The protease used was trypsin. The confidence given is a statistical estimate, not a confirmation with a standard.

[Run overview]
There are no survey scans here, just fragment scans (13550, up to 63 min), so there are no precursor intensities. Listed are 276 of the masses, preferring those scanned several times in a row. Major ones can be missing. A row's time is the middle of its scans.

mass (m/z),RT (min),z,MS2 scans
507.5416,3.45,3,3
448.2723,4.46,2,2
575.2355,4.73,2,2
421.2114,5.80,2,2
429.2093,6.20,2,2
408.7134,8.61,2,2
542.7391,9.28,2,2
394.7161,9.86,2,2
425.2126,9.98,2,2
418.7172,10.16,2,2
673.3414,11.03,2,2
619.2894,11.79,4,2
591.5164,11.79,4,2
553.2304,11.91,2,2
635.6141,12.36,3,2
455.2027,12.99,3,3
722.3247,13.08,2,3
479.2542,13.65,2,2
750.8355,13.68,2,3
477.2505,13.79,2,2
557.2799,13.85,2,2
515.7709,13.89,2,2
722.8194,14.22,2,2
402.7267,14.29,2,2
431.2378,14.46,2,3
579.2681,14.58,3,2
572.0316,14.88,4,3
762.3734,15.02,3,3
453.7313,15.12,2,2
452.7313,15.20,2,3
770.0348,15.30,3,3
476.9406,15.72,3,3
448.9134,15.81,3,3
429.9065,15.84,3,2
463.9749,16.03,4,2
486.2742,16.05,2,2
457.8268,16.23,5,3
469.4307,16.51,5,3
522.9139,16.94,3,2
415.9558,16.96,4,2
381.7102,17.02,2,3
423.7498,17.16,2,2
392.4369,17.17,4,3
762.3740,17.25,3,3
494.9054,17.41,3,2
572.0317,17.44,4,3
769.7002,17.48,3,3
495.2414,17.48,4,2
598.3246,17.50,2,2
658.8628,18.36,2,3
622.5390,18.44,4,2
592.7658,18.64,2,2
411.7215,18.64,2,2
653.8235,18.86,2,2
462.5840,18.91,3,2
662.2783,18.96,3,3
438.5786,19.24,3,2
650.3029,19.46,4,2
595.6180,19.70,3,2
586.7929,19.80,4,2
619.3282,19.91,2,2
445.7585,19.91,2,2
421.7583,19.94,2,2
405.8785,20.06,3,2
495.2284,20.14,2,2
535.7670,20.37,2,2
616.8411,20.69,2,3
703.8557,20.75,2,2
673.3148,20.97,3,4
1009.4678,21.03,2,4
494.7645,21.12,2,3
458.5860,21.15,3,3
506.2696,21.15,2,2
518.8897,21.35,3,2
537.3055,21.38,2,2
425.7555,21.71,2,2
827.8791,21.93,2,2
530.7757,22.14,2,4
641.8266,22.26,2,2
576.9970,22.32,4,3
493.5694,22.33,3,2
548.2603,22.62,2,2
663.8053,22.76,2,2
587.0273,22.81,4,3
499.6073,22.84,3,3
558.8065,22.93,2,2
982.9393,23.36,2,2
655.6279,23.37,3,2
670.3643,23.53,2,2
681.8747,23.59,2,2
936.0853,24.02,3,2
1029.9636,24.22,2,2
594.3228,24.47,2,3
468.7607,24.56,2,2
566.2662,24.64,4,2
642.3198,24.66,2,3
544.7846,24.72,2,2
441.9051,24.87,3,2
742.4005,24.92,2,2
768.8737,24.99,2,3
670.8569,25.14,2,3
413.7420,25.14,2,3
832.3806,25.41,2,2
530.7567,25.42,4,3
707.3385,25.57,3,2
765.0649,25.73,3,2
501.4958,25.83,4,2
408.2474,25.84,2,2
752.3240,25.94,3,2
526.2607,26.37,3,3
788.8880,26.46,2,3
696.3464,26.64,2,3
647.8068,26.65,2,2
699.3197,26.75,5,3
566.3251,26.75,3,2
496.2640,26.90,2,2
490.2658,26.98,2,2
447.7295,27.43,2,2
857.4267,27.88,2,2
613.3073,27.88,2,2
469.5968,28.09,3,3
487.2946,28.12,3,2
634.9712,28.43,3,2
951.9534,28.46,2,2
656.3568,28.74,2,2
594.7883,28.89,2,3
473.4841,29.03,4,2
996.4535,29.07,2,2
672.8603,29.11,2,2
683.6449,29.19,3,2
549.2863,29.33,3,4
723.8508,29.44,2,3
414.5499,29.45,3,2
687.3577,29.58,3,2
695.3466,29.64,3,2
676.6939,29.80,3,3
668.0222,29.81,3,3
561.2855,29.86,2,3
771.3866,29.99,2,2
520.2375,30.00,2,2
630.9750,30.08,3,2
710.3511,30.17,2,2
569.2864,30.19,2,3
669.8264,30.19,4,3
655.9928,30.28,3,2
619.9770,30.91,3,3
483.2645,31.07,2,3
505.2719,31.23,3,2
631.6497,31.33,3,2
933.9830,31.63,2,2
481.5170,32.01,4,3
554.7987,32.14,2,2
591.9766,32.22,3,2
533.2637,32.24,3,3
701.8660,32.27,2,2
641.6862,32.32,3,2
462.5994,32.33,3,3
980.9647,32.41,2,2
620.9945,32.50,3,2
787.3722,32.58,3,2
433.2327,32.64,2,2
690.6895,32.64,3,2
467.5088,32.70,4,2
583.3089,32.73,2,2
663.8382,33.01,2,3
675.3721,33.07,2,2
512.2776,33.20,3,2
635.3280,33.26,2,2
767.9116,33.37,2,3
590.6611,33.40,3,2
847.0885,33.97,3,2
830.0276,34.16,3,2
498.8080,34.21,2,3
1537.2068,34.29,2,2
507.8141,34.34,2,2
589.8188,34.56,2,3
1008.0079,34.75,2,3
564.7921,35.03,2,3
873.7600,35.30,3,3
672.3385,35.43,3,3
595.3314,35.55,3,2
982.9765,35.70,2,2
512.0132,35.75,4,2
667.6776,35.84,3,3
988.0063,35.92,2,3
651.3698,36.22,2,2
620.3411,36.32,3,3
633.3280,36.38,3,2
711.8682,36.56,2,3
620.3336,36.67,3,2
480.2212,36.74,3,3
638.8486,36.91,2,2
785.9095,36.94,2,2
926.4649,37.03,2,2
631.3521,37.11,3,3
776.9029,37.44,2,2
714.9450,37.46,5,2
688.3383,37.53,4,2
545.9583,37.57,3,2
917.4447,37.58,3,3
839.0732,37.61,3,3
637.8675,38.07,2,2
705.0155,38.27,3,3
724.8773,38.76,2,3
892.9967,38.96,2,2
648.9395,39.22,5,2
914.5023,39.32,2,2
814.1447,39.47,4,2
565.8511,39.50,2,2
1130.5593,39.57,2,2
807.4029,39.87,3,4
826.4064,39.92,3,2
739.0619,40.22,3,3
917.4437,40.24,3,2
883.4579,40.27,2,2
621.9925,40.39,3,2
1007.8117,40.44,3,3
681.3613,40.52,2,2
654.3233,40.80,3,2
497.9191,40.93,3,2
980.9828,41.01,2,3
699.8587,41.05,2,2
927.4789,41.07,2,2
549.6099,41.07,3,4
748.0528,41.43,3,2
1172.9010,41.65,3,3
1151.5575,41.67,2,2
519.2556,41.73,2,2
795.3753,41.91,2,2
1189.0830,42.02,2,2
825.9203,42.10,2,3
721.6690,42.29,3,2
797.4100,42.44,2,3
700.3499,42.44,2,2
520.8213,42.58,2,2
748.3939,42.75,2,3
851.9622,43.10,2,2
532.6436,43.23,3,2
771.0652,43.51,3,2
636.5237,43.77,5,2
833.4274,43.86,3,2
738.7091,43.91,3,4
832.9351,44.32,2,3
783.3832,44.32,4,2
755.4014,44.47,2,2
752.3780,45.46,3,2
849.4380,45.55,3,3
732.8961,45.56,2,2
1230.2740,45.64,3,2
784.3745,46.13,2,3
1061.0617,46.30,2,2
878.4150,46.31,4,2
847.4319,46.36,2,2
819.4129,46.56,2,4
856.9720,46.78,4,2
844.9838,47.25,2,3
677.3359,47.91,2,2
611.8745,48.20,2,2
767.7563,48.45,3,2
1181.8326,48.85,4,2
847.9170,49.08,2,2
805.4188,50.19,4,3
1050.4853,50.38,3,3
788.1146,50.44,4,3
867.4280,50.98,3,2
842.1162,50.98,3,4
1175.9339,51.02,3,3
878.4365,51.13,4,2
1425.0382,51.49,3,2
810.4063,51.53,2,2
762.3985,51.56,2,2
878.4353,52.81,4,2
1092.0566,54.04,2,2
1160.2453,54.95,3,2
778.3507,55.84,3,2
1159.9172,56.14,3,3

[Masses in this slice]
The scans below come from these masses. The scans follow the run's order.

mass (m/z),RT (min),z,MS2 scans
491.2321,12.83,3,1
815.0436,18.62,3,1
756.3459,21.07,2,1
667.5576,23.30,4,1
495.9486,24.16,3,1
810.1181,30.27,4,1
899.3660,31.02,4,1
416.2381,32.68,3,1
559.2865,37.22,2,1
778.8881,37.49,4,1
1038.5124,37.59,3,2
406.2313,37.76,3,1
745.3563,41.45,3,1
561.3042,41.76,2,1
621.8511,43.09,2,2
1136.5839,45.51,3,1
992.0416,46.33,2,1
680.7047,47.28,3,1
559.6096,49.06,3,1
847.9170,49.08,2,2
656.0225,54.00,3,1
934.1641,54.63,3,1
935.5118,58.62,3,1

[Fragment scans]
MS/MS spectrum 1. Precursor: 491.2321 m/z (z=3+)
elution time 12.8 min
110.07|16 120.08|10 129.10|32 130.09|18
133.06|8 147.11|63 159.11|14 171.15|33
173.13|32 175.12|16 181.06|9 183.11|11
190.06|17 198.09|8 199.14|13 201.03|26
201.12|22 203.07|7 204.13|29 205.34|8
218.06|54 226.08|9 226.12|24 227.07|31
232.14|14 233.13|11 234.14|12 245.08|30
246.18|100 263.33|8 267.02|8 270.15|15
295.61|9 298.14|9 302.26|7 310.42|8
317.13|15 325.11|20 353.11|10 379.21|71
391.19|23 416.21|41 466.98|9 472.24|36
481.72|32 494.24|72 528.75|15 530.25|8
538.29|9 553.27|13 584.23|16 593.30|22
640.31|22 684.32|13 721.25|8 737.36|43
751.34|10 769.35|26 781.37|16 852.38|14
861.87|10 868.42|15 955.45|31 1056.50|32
Annotation:
147.11,y1 +K
204.13,y2 +G
416.21,y4 +PD
553.27,y5 +H
640.31,y6 +S
769.35,y7 +E
868.42,y8 +V
955.45,y9 +S
1056.50,y10 +T
218.06,b2 +GC(cam)
317.13,b3 +V
129.10,y1-H2O
130.09,y1-NH3
751.34,y7-H2O
190.06,a2
110.07,immonium H
ID: GC(cam)VVTSVESHPDGK
Confidence: 0.99
Likely interfering peptide: QDGSVDFGR [z=2] - y1 175.12, y2 232.14, y3 379.21, y4 494.24, y5 593.30, y7 737.36, y8 852.38

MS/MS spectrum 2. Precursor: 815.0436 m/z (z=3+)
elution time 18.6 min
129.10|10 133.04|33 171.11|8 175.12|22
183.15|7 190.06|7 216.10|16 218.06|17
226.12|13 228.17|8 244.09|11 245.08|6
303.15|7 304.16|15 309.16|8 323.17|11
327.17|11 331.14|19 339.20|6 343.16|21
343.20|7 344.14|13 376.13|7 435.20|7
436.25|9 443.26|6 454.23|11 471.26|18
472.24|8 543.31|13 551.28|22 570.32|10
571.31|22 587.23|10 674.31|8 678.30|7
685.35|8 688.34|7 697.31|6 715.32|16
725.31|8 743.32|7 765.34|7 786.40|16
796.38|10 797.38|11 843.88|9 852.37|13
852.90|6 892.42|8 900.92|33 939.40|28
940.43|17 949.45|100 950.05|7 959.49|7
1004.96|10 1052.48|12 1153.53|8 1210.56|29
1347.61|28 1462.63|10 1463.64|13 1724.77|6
Annotation:
175.12,y1 +R
304.16,y2 +E
678.30,y6
765.34,y7 +S
852.37,y8 +S
939.40,y9 +S
1052.48,y10 +I
1153.53,y11 +T
1210.56,y12 +G
1347.61,y13 +H
674.31,y13²⁺
1462.63,y14 +D
900.92,y17²⁺ +PQI
949.45,y18²⁺ +P
171.11,b2 +IG
331.14,b3 +C(cam)
796.38,b15²⁺
843.88,y16-NH3²⁺
892.42,y17-NH3²⁺
1004.96,y19-NH3²⁺
303.15,a3
190.06,int GC(cam)-CO
216.10,int SQ
218.06,int GC(cam)
226.12,int QP
323.17,int QPP
339.20,int PQI
376.13,int C(cam)SQ
436.25,int PPQI
454.23,int PQID
551.28,int PPQID
688.34,int PPQIDH
133.04,immonium C(cam)
1463.64,y14 M+1
ID: IGC(cam)SQPPQIDHGTISSSSSAEER
Confidence: 0.99

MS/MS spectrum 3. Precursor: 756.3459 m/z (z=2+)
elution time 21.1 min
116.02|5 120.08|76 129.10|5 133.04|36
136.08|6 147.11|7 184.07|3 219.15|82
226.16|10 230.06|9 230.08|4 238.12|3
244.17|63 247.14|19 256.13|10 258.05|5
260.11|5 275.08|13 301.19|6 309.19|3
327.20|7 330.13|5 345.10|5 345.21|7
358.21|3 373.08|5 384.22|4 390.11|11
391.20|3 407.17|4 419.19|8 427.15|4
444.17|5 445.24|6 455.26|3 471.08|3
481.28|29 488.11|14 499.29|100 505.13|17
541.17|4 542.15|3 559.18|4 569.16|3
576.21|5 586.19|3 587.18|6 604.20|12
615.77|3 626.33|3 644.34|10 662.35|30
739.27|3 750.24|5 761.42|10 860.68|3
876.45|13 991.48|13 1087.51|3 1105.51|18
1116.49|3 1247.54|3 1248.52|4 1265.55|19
Annotation:
147.11,y1 +K
244.17,y2 +P
345.21,y3 +T
499.29,y5 +PG
662.35,y6 +Y
761.42,y7 +V
876.45,y8 +D
991.48,y9 +D
1105.51,y10 +N
1265.55,y11 +C(cam)
247.14,b2 +FV
407.17,b3 +C(cam)
129.10,y1-H2O
226.16,y2-H2O
327.20,y3-H2O
384.22,y4-H2O
481.28,y5-H2O
644.34,y6-H2O
1087.51,y10-H2O
1247.54,y11-H2O
1248.52,y11-NH3
219.15,a2
230.08,int ND
238.12,int PGT-H2O
256.13,int PGT
260.11,int VC(cam)
275.08,int C(cam)N
330.13,int DDV
345.10,int NDD
390.11,int C(cam)ND
419.19,int YPGT
444.17,int NDDV
505.13,int C(cam)NDD
120.08,immonium F
133.04,immonium C(cam)
136.08,immonium Y
ID: FVC(cam)NDDVYPGTPK
Confidence: 0.99

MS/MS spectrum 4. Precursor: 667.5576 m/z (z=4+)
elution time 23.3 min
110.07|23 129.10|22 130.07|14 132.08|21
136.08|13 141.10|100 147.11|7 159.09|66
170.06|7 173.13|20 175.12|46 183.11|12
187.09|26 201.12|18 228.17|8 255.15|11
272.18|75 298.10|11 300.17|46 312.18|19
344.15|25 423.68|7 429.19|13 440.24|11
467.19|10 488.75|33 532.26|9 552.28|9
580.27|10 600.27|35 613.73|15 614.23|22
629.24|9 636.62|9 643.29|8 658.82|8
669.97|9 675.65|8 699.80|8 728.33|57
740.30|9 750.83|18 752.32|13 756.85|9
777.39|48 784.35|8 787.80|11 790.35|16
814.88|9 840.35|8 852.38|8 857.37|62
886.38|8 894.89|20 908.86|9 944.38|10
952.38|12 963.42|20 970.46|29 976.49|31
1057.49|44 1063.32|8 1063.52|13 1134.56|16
Annotation:
175.12,y1 +R
312.18,y2 +H
440.24,y3 +Q
600.27,y4 +C(cam)
728.33,y5 +Q
857.37,y6 +E
429.19,y6²⁺
970.46,y7 +L
1057.49,y8 +S
750.83,y12²⁺
814.88,y13²⁺ +K
894.89,y14²⁺ +C(cam)
963.42,y15²⁺ +H
675.65,y16³⁺ +V
752.32,y18³⁺ +DD
300.17,b2 +IW
840.35,y6-NH3
886.38,y14-NH3²⁺
272.18,a2
173.13,int SL-CO
183.11,int SL-H2O
201.12,int SL
298.10,int HC(cam)
344.15,int LDD
467.19,int DDVH
110.07,immonium H
159.09,immonium W
ID: IWLDDVHC(cam)KGEEQSLEQC(cam)QHR
Confidence: 0.99

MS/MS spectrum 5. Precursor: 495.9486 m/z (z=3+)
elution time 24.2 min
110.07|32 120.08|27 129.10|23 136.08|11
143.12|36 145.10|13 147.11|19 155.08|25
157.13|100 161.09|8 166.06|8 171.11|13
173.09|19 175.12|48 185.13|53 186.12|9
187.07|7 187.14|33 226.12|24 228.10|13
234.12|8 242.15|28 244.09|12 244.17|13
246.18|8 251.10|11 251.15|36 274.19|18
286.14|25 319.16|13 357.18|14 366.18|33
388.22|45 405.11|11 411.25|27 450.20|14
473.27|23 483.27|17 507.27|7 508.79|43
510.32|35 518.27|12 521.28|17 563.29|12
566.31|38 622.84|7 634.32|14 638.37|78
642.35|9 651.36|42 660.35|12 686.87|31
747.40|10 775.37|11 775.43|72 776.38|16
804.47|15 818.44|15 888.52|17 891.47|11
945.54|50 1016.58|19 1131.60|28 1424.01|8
Annotation:
175.12,y1 +R
274.19,y2 +V
411.25,y3 +H
510.32,y4 +V
638.37,y5 +Q
775.43,y6 +H
388.22,y6²⁺
888.52,y7 +L
945.54,y8 +G
473.27,y8²⁺
1016.58,y9 +A
508.79,y9²⁺
1131.60,y10 +D
566.31,y10²⁺
622.84,y11²⁺ +L
651.36,y12²⁺ +G
686.87,y13²⁺ +A
185.13,b2 +LA
242.15,b3 +G
642.35,y12-H2O²⁺
157.13,a2
143.12,int GL-CO
171.11,int GL
187.07,int DA
244.09,int DAG
251.15,int LH
286.14,int GLD
357.18,int AGLD
110.07,immonium H
ID: LAGLDAGLHQVHVR
Confidence: 0.99

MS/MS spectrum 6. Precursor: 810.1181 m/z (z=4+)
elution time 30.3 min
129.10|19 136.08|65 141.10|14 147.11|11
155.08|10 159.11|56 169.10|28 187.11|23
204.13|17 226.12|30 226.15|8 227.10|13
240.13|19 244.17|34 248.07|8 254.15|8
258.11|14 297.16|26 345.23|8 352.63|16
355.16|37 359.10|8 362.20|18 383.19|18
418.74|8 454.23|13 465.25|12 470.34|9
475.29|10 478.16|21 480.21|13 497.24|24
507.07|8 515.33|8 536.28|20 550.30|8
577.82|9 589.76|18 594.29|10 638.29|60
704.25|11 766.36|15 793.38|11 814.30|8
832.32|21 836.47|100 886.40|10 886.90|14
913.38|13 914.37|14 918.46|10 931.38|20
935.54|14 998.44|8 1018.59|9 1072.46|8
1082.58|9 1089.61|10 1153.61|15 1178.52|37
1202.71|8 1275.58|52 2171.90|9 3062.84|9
Annotation:
147.11,y1 +K
204.13,y2 +G
362.20,y4 +GT
475.29,y5 +I
766.36,y7 +C(cam)M
1178.52,y11
589.76,y11²⁺
1275.58,y12 +P
638.29,y12²⁺
886.40,y17²⁺
248.07,b2 +C(cam)S
478.16,b4 +ET
704.25,b6 +PE
832.32,b7 +Q
931.38,b8 +V
129.10,y1-H2O
187.11,y2-NH3
359.10,b3-H2O
814.30,b7-H2O
913.38,b8-H2O
226.12,int APG
240.13,int PAA
254.15,int PGV
297.16,int APQ
355.16,int PEQ
383.19,int PGVE
454.23,int PEQV
465.25,int PAAPQ
497.24,int PGVEN
536.28,int PAAPQA
550.30,int PQAPGV
886.90,y17²⁺ M+1
914.37,b8-H2O M+1
ID: C(cam)SETPEQVPAAPQAPGVENPPEADC(cam)MIGTGK
Confidence: 0.90

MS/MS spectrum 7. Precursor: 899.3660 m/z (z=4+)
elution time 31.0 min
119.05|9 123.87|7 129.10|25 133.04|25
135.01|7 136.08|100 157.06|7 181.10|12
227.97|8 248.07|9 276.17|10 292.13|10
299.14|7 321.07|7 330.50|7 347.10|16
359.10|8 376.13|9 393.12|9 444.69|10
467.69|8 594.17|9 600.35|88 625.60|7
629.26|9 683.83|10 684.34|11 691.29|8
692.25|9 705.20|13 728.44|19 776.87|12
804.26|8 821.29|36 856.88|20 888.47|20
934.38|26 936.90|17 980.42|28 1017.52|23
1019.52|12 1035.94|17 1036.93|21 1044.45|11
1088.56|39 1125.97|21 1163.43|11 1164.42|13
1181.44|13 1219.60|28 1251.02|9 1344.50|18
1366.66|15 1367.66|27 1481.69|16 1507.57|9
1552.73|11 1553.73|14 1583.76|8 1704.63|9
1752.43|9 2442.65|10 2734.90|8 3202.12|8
Annotation:
276.17,y2 +TR
600.35,y5 +PQV
728.44,y6 +K
888.47,y7 +C(cam)
1017.52,y8 +E
1088.56,y9 +A
1219.60,y10 +M
1366.66,y11 +F
683.83,y11²⁺
1481.69,y12 +D
1552.73,y13 +A
776.87,y13²⁺
856.88,y14²⁺ +C(cam)
936.90,y15²⁺ +C(cam)
980.42,y16²⁺ +S
1044.45,y17²⁺ +Q
1125.97,y18²⁺ +Y
1251.02,y20²⁺ +SY
692.25,b5
821.29,b6 +E
934.38,b7 +L
467.69,b7²⁺
1181.44,b9 +C(cam)S
1344.50,b10 +Y
1507.57,b11 +Y
1035.94,y17-NH3²⁺
804.26,b6-NH3
1163.43,b9-H2O
1164.42,b9-NH3
248.07,int C(cam)S
292.13,int YQ
321.07,int C(cam)C(cam)
347.10,int C(cam)AD
376.13,int QSC(cam)
133.04,immonium C(cam)
136.08,immonium Y
684.34,y11²⁺ M+1
1553.73,y13 M+1
ID: KC(cam)QC(cam)DELC(cam)SYYQSC(cam)C(cam)ADFMAEC(cam)KPQVTR
Confidence: 0.99

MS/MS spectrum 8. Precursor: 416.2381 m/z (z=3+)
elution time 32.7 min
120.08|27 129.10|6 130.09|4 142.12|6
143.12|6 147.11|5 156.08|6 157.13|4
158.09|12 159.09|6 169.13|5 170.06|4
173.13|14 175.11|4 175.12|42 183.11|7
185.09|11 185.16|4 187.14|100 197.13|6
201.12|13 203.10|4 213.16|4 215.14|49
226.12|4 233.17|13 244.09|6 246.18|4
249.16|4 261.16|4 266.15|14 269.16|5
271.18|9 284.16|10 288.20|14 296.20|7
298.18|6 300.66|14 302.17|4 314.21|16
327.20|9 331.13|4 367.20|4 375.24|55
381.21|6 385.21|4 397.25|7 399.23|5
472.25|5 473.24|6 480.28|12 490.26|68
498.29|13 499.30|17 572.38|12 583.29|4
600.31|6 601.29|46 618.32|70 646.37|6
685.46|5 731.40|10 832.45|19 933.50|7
Annotation:
175.12,y1 +R
288.20,y2 +I
375.24,y3 +S
490.26,y4 +D
618.32,y5 +Q
731.40,y6 +L
832.45,y7 +T
933.50,y8 +T
215.14,b2 +TI
314.21,b3 +V
158.09,y1-NH3
271.18,y2-NH3
472.25,y4-H2O
473.24,y4-NH3
600.31,y5-H2O
601.29,y5-NH3
300.66,y5-H2O²⁺
197.13,b2-H2O
296.20,b3-H2O
397.25,b4-H2O
498.29,b5-H2O
187.14,a2
173.13,int VT-CO
175.11,int TT-CO
183.11,int VT-H2O
185.09,int TT-H2O
185.16,int IV-CO
201.12,int VT
203.10,int TT
213.16,int IV
244.09,int QD
284.16,int VTT-H2O
302.17,int VTT
331.13,int QDS
ID: TIVTTLQDSIR
Confidence: 0.99

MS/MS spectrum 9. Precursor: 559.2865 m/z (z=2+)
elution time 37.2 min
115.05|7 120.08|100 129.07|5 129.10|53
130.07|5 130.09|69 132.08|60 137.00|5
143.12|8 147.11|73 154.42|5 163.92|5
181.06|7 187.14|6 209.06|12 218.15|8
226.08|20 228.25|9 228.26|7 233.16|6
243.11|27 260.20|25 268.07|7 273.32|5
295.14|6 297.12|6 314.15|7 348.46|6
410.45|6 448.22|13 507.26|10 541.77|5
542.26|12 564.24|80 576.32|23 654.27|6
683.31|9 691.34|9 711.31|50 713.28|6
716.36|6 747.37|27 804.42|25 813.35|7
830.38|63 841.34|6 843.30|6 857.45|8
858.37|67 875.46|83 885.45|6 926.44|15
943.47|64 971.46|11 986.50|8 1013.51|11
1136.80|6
Annotation:
147.11,y1 +K
260.20,y2 +I
691.34,y5 +D(na)FF
804.42,y6 +L
875.46,y7 +A
243.11,b2 +NQ
314.15,b3 +A
564.24,b5 +LD(na)
711.31,b6 +F
858.37,b7 +F
971.46,b8 +I
129.10,y1-H2O
130.09,y1-NH3
857.45,y7-H2O
986.50,y8-NH3
226.08,b2-NH3
297.12,b3-NH3
841.34,b7-NH3
683.31,a6
830.38,a7
943.47,a8
295.14,int FF
120.08,immonium F
ID: NQALDFFIK with a sodium ion in place of a proton (+21.982 Da) (unlocalised)
Confidence: 0.90

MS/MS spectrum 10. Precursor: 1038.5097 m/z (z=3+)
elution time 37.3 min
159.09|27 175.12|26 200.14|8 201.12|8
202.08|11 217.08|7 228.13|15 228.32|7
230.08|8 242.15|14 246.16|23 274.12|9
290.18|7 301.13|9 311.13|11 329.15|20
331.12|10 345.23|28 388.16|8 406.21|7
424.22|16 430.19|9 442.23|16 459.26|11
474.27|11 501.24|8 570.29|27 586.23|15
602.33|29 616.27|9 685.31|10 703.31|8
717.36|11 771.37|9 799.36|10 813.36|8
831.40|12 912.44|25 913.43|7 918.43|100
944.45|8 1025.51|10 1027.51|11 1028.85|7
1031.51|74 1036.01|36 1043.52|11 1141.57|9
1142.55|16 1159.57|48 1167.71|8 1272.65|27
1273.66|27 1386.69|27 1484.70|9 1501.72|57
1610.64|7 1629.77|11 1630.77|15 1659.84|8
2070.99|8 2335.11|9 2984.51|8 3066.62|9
Annotation:
175.12,y1 +R
246.16,y2 +A
345.23,y3 +V
474.27,y4 +E
602.33,y5 +Q
717.36,y6 +D
831.40,y7 +N
918.43,y8 +S
1031.51,y9 +L
1159.57,y10 +Q
1272.65,y11 +I
1386.69,y12 +N
1501.72,y13 +N(deam)
1629.77,y14 +Q
2070.99,y19
1036.01,y19²⁺
201.12,b2 +IS
501.24,b4 +WN
944.45,b8
1043.52,b9 +V
1141.57,y10-H2O
1142.55,y10-NH3
1484.70,y13-NH3
799.36,b7-NH3
1025.51,b9-H2O
200.14,int VQ-CO
202.08,int NS
217.08,int SE
228.13,int VQ
230.08,int N(deam)N
242.15,int LQ
274.12,int SW
301.13,int WN
329.15,int PSGS
331.12,int NSE
388.16,int SWN
430.19,int NSEV
442.23,int PSGSL
570.29,int PSGSLQ
159.09,immonium W
1273.66,y11 M+1
1630.77,y14 M+1
ID: ISWNSEVQVPSGSLQN(deam)NIQLSNDQEVAR
Confidence: 0.95

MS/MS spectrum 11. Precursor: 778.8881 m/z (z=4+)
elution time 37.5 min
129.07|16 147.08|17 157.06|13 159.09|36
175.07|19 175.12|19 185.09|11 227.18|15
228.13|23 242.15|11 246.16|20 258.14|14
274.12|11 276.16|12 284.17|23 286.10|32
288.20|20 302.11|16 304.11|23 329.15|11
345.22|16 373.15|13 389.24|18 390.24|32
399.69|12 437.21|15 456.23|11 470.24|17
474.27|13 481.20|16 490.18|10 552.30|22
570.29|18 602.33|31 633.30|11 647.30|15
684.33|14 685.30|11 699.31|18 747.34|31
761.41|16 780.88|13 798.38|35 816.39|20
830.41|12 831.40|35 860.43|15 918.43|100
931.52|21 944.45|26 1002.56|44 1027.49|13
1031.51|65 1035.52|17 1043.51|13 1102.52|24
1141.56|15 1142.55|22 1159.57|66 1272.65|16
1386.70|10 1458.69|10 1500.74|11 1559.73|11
Compared with scan 10, the neutral mass is about 0.98 Da lighter. Shared peaks include that scan's y4, y5, y7, y8, y9, y10, y11 and y12. Moved by the same mass, divided by the ion's charge: scan 10's y13 to 1500.74, y19²⁺ to 1035.52.
Annotation:
175.12,y1 +R
246.16,y2 +A
345.22,y3 +V
474.27,y4 +E
602.33,y5 +Q
831.40,y7 +ND
918.43,y8 +S
1031.51,y9 +L
1159.57,y10 +Q
1272.65,y11 +I
1386.70,y12 +N
1500.74,y13 +N
1035.52,y19²⁺
816.39,b7
944.45,b8 +Q
1043.51,b9 +V
1141.56,y10-H2O
1142.55,y10-NH3
699.31,b6-H2O
798.38,b7-H2O
185.09,int PS
228.13,int VQ
242.15,int LQ
258.14,int GSL
274.12,int SW
329.15,int PSGS
570.29,int PSGSLQ
159.09,immonium W
ID: ISWNSEVQVPSGSLQNNIQLSNDQEVAR
Confidence: 0.99
Likely interfering peptide: SSEADWVTDQLNQINYADHK [z=3] - b2 175.07, y2 284.17, b3 304.11, y4 470.24, b5 490.18, y5 633.30, y6 747.34, y7 860.43, y9 1102.52, y12 1458.69

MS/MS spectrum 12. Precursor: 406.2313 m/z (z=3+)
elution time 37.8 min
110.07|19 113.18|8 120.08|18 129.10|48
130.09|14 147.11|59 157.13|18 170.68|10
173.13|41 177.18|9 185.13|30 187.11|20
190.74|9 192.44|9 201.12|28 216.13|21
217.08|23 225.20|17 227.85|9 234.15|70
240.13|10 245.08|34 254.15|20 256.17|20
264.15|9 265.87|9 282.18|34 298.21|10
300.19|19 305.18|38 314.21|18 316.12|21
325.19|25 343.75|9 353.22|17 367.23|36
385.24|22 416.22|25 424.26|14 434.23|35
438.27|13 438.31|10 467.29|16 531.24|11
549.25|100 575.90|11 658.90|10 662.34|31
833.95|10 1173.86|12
Annotation:
147.11,y1 +K
234.15,y2 +S
305.18,y3 +A
434.23,y4 +E
549.25,y5 +D
662.34,y6 +I
187.11,b2 +VS
300.19,b3 +I
129.10,y1-H2O
130.09,y1-NH3
216.13,y2-H2O
416.22,y4-H2O
531.24,y5-H2O
282.18,b3-H2O
157.13,int LA-CO
173.13,int SI-CO
185.13,int LA
201.12,int SI
217.08,int DE-CO
245.08,int DE
256.17,int LAA
298.21,int ILA
314.21,int SIL
316.12,int DEA
385.24,int SILA
ID: VSILAAIDEASK
Confidence: 0.99

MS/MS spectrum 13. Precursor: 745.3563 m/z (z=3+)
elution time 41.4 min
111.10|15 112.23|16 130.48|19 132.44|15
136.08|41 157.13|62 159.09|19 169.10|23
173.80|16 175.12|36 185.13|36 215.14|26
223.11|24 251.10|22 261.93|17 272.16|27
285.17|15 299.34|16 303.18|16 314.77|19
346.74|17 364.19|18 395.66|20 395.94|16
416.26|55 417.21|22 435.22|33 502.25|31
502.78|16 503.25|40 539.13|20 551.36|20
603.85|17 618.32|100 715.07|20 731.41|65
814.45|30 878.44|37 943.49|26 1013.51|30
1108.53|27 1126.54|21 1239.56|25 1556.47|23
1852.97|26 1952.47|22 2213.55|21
Annotation:
175.12,y1 +R
303.18,y2 +Q
416.26,y3 +L
618.32,y5 +SD
731.41,y6 +L
878.44,y7 +M(ox)
1108.53,y9 +TE
1239.56,y10 +M
185.13,b2 +AL
272.16,b3 +S
435.22,b4 +Y
1126.54,b10
285.17,y2-H2O
814.45,y7-CH4SO
943.49,y8-CH4SO
417.21,b4-H2O
157.13,a2
223.11,int SY-CO
251.10,int SY
364.19,int LSY
136.08,immonium Y
ID: ALSYLQSTMMTEM(ox)LSDLQR
Confidence: 0.99

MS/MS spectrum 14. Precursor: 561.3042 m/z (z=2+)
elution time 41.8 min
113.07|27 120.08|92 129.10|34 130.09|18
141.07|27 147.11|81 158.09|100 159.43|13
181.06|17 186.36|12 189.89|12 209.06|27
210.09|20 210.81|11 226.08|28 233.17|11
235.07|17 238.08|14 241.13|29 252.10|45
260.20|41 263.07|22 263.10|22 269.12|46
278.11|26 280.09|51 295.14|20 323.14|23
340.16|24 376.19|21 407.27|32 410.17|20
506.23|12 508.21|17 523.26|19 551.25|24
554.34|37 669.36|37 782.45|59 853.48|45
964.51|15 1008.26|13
Annotation:
147.11,y1 +K
260.20,y2 +I
407.27,y3 +F
554.34,y4 +F
669.36,y5 +D
782.45,y6 +L
853.48,y7 +A
141.07,b1 +(+26)-N
269.12,b2 +Q
340.16,b3 +A
129.10,y1-H2O
130.09,y1-NH3
964.51,y8-NH3
252.10,b2-NH3
323.14,b3-NH3
551.25,b5-NH3
113.07,a1
241.13,a2
263.10,int DF
295.14,int FF
376.19,int LDF
410.17,int DFF
523.26,int LDFF
120.08,immonium F
ID: (+26)-NQALDFFIK
Confidence: 0.75

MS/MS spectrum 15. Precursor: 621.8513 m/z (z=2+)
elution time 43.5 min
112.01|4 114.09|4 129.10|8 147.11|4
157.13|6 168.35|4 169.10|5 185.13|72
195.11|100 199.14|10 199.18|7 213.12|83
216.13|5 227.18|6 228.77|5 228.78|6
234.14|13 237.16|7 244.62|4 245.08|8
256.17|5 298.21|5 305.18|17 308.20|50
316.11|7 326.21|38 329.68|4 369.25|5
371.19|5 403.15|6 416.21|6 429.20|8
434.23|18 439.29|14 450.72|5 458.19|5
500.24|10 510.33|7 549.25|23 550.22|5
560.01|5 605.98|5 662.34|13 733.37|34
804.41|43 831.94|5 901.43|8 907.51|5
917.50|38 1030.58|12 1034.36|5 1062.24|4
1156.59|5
Relative to scan 12, the neutral mass is about 26.02 Da heavier. The peaks in common include scan 12's y1, y2, y3, y4, y5 and y6. Shifted by that mass: that scan's b2 to 213.12, b3 to 326.21.
Annotation:
147.11,y1 +K
234.14,y2 +S
305.18,y3 +A
434.23,y4 +E
549.25,y5 +D
662.34,y6 +I
733.37,y7 +A
804.41,y8 +A
917.50,y9 +L
1030.58,y10 +I
213.12,b2 +(+26)-VS
326.21,b3 +I
439.29,b4 +L
510.33,b5 +A
129.10,y1-H2O
216.13,y2-H2O
416.21,y4-H2O
195.11,b2-H2O
308.20,b3-H2O
185.13,a2
298.21,a3
199.18,int IL-CO
227.18,int IL
245.08,int DE
256.17,int LAA
316.11,int DEA
369.25,int ILAA
371.19,int AAID
403.15,int DEAS
429.20,int AIDE
ID: (+26)-VSILAAIDEASK
Confidence: 0.90

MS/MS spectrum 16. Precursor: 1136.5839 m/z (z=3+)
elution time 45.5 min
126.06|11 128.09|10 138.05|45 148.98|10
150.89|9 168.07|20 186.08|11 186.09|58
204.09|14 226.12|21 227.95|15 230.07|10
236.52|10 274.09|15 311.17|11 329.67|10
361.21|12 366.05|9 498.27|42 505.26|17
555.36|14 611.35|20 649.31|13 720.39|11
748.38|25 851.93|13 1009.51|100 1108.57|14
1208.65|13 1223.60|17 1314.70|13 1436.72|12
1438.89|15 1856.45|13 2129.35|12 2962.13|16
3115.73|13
Annotation:
361.21,y3 +VDK
498.27,y4 +H
611.35,y5 +I
1009.51,y8 +PWD
505.26,y8²⁺
1108.57,y9 +V
1223.60,y10 +D
1436.72,y12 +NV
186.09,b2 +AN
1208.65,b12
226.12,int PQ
649.31,int PWDIH
748.38,int PWDIHV
ID: ANLGPQLTQVSVLQYGSNTNVDVPWDIHVDK
Confidence: 0.90

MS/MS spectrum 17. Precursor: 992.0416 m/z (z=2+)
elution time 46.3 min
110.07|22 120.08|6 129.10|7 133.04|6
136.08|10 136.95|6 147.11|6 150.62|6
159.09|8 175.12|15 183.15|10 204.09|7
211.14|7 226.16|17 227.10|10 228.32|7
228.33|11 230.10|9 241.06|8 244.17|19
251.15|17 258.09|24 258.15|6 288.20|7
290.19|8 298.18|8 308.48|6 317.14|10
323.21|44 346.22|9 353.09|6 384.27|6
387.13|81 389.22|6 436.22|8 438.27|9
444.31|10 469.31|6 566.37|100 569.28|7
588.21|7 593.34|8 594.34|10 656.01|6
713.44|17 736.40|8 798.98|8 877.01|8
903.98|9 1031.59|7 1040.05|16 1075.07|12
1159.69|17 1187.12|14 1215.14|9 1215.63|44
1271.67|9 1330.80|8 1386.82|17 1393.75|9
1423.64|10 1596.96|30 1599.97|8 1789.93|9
Annotation:
147.11,y1 +K
244.17,y2 +P
469.31,y4 +PK
566.37,y5 +P
713.44,y6 +F
1159.69,y10
1386.82,y13 +GGL
1596.96,y15 +PL
798.98,y15²⁺
258.09,b2 +C(cam)P
387.13,b3 +E
129.10,y1-H2O
226.16,y2-H2O
133.04,a1
230.10,a2
258.15,int GLS
323.21,int PPK
438.27,int PLGGL
120.08,immonium F
ID: C(cam)PEPLGGLSVFIFPPKPK
Confidence: 0.99

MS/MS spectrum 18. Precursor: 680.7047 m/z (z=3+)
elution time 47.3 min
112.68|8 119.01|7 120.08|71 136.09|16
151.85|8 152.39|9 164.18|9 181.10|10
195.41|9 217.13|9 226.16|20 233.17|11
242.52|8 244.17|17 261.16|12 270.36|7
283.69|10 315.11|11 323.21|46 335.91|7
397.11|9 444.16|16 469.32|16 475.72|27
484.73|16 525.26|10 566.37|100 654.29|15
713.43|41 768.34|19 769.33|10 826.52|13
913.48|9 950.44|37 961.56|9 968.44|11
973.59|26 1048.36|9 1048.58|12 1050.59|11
Relative to scan 17, the neutral mass is about 57.02 Da heavier. Shared peaks include scan 17's y2, y4, y5 and y6. Shifted by that mass: that scan's b2 to 315.11, b3 to 444.16.
Annotation:
244.17,y2 +PK
469.32,y4 +PK
566.37,y5 +P
283.69,y5²⁺
713.43,y6 +F
826.52,y7 +I
973.59,y8 +F
315.11,b2 +(cam)-C(cam)P
444.16,b3 +E
654.29,b5 +PL
768.34,b7 +GG
968.44,b9 +LS
226.16,y2-H2O
950.44,b9-H2O
233.17,int FI-CO
261.16,int FI
323.21,int PPK
120.08,immonium F
ID: (cam)-C(cam)PEPLGGLSVFIFPPKPK
Confidence: 0.70

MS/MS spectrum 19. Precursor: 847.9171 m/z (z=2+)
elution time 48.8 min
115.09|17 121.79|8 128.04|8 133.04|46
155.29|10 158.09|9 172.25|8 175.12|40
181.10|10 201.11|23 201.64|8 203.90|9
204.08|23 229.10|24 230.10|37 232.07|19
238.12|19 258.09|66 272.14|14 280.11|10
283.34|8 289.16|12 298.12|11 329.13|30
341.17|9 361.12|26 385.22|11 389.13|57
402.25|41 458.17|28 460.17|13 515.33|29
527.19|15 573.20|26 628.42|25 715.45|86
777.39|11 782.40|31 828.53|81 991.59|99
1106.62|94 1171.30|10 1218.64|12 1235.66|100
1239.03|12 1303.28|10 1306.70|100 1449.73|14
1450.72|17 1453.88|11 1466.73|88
Annotation:
175.12,y1 +R
289.16,y2 +N
402.25,y3 +L
515.33,y4 +I
628.42,y5 +L
715.45,y6 +S
828.53,y7 +L
991.59,y8 +Y
1106.62,y9 +D
1235.66,y10 +E
1306.70,y11 +A
1466.73,y12 +C(cam)
782.40,y13²⁺ +P
229.10,b2 +MP
389.13,b3 +C(cam)
460.17,b4 +A
158.09,y1-NH3
272.14,y2-NH3
385.22,y3-NH3
1218.64,y10-NH3
201.11,a2
204.08,int C(cam)A-CO
230.10,int PC(cam)-CO
232.07,int C(cam)A
258.09,int PC(cam)
329.13,int PC(cam)A
361.12,int C(cam)AE
458.17,int PC(cam)AE
573.20,int PC(cam)AED
133.04,immonium C(cam)
ID: MPC(cam)AEDYLSLILNR
Confidence: 0.99

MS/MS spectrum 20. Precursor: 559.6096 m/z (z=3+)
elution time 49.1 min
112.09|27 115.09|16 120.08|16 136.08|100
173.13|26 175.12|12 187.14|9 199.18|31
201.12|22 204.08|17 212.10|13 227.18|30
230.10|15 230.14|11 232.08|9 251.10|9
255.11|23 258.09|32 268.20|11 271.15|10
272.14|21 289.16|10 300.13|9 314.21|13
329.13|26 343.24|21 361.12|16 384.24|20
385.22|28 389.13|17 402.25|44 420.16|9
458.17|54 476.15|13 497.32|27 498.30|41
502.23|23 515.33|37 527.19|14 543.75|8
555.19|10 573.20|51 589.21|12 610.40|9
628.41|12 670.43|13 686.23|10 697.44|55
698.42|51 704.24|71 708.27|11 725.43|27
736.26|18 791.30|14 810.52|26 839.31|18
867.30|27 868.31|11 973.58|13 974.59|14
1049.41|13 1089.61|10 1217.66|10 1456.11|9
Against scan 19, the neutral mass is about 18.01 Da lighter. The peaks in common include scan 19's b3, y1, y2, y3, y4 and y5. Moved by the same mass: scan 19's y6 to 697.44, y7 to 810.52, y8 to 973.58, y10 to 1217.66.
Annotation:
175.12,y1 +R
289.16,y2 +N
402.25,y3 +L
515.33,y4 +I
628.41,y5 +L
697.44,y6 +S(-h2o)
810.52,y7 +L
973.58,y8 +Y
1217.66,y10 +ED
389.13,b3 +MPC(cam)
589.21,b5 +AE
704.24,b6 +D
867.30,b7 +Y
1049.41,b9 +LS(-h2o)
271.15,y2-H2O
272.14,y2-NH3
384.24,y3-H2O
385.22,y3-NH3
497.32,y4-H2O
498.30,y4-NH3
686.23,b6-H2O
839.31,a7
329.13,int PC(cam)A
361.12,int C(cam)AE
458.17,int PC(cam)AE
476.15,int C(cam)AED
573.20,int PC(cam)AED
736.26,int PC(cam)AEDY
112.09,immonium R-NH3
136.08,immonium Y
974.59,y8 M+1
ID: MPC(cam)AEDYLS(-h2o)LILNR
Confidence: 0.90

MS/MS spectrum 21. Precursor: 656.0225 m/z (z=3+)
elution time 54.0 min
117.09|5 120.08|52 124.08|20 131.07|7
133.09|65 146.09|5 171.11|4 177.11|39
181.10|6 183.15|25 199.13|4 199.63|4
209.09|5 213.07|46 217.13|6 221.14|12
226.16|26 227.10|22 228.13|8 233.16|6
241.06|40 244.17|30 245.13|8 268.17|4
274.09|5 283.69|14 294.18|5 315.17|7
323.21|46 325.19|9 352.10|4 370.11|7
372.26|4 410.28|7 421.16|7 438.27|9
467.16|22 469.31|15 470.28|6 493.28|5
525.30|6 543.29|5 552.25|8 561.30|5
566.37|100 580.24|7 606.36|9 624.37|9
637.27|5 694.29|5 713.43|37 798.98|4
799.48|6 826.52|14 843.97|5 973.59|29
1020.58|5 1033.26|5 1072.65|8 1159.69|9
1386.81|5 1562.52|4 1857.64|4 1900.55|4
Against scan 17, the neutral mass is about 17.02 Da lighter. The peaks in common include that scan's y2, y4, y5, y6, y10, y13 and y15²⁺. Moved by the same mass: scan 17's b2 to 241.06, b3 to 370.11.
Annotation:
244.17,y2 +PK
372.26,y3 +K
469.31,y4 +P
566.37,y5 +P
283.69,y5²⁺
713.43,y6 +F
826.52,y7 +I
973.59,y8 +F
1072.65,y9 +V
1159.69,y10 +S
1386.81,y13 +GGL
798.98,y15²⁺ +PL
241.06,b2 +C(pyrocam)P
370.11,b3 +E
467.16,b4 +P
580.24,b5 +L
637.27,b6 +G
694.29,b7 +G
226.16,y2-H2O
352.10,b3-H2O
213.07,a2
552.25,a5
171.11,int LG
209.09,int PE-H2O
217.13,int FP-CO
227.10,int PE
228.13,int LGG
245.13,int FP
268.17,int PLG
315.17,int GGLS
323.21,int PPK
325.19,int PLGG
438.27,int PLGGL
470.28,int FPPK
525.30,int PLGGLS
120.08,immonium F
799.48,y15²⁺ M+1
ID: C(pyrocam)PEPLGGLSVFIFPPKPK
Confidence: 0.75

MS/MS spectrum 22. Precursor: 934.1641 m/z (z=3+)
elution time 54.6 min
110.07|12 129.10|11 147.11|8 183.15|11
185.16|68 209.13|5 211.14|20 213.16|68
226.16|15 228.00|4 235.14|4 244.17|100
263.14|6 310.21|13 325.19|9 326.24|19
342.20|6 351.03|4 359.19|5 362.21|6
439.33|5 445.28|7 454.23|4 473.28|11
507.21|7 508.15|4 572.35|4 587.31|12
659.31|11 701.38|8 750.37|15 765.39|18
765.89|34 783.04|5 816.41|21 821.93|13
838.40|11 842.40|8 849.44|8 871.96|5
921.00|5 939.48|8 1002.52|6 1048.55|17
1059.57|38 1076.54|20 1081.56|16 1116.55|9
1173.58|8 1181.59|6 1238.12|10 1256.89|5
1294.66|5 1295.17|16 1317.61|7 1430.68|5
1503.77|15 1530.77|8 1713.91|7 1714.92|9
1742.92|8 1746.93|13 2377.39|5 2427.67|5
Annotation:
147.11,y1 +K
244.17,y2 +P
359.19,y3 +D
587.31,y5 +VE
750.37,y6 +Y
849.44,y7 +V
1059.57,y9 +PL
1048.55,y18²⁺
1181.59,y20²⁺ +D(na)E
1238.12,y21²⁺ +L
1294.66,y22²⁺ +L
213.16,b2 +IV
326.24,b3 +L
439.33,b4 +L
939.48,b8
1076.54,b9 +H
1173.58,b10 +P
765.39,b13²⁺ +LNE
821.93,b14²⁺ +L
129.10,y1-H2O
226.16,y2-H2O
185.16,a2
183.15,int PL-CO
211.14,int PL
235.14,int VY-CO
263.14,int VY
310.21,int LVP
325.19,int PLN
342.20,int ELV
362.21,int VYV
454.23,int PLNE
473.28,int PLVY
507.21,int YVED
572.35,int PLVYV
110.07,immonium H
ID: IVLLDESFHPLNELVPLVYVEDPK plus a sodium ion in place of a proton (+21.982 Da), site not determined
Confidence: 0.90

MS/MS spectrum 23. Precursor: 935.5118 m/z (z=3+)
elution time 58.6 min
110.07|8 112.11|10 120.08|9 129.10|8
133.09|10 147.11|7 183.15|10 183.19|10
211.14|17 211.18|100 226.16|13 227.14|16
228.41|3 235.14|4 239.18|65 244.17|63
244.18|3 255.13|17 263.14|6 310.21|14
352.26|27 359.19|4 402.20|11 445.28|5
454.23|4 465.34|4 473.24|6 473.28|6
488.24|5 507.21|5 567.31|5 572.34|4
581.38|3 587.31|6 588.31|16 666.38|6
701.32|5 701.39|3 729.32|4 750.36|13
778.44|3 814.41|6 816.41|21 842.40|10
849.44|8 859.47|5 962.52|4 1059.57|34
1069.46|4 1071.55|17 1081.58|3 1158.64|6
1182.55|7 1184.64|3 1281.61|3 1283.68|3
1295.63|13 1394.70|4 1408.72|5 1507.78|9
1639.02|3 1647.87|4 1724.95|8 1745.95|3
Relative to scan 22, this peptide measures about 4.04 Da heavier. The peaks in common include scan 22's y1, y2, y3, y5, y6, y7 and y9.
Annotation:
147.11,y1 +K
244.17,y2 +P
359.19,y3 +D
488.24,y4 +E
587.31,y5 +V
750.36,y6 +Y
849.44,y7 +V
962.52,y8 +L
1059.57,y9 +P
1158.64,y10 +V
1724.95,y15
1283.68,y22²⁺
239.18,b2 +(+26)-IV
352.26,b3 +L
465.34,b4 +L
1745.95,b15
129.10,y1-H2O
226.16,y2-H2O
227.14,y2-NH3
778.44,b7-H2O
112.11,a1
211.18,a2
183.15,int PL-CO
211.14,int PL
235.14,int VY-CO
263.14,int VY
310.21,int LVP
454.23,int PLNE
473.28,int PLVY
507.21,int YVED
567.31,int PLNEL
572.34,int PLVYV
666.38,int PLNELV
701.39,int PLVYVE
110.07,immonium H
120.08,immonium F
ID: (+26)-IVLLDESFHPLNELVPLVYVEDPK
Confidence: 0.90

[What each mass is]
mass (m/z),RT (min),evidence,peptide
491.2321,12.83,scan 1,GC(cam)VVTSVESHPDGK
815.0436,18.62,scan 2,IGC(cam)SQPPQIDHGTISSSSSAEER
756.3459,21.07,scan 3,FVC(cam)NDDVYPGTPK
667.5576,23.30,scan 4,IWLDDVHC(cam)KGEEQSLEQC(cam)QHR
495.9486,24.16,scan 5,LAGLDAGLHQVHVR
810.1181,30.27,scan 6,C(cam)SETPEQVPAAPQAPGVENPPEADC(cam)MIGTGK
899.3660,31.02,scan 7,KC(cam)QC(cam)DELC(cam)SYYQSC(cam)C(cam)ADFMAEC(cam)KPQVTR
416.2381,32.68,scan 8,TIVTTLQDSIR
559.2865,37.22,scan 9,"NQALDFFIK and a sodium ion in place of a proton (+21.982 Da), position not fixed by the fragments"
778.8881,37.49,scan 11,ISWNSEVQVPSGSLQNNIQLSNDQEVAR
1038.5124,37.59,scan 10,ISWNSEVQVPSGSLQN(deam)NIQLSNDQEVAR
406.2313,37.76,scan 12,VSILAAIDEASK
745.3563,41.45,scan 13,ALSYLQSTMMTEM(ox)LSDLQR
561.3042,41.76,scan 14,(+26)-NQALDFFIK (uncertain)
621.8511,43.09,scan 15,(+26)-VSILAAIDEASK
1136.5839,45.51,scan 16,ANLGPQLTQVSVLQYGSNTNVDVPWDIHVDK
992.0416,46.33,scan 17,C(cam)PEPLGGLSVFIFPPKPK
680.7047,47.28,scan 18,(cam)-C(cam)PEPLGGLSVFIFPPKPK (uncertain)
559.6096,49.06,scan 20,MPC(cam)AEDYLS(-h2o)LILNR
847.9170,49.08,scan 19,MPC(cam)AEDYLSLILNR
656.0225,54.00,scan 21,C(pyrocam)PEPLGGLSVFIFPPKPK (uncertain)
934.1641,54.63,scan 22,"IVLLDESFHPLNELVPLVYVEDPK plus a sodium ion in place of a proton (+21.982 Da), site not determined"
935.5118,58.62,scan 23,(+26)-IVLLDESFHPLNELVPLVYVEDPK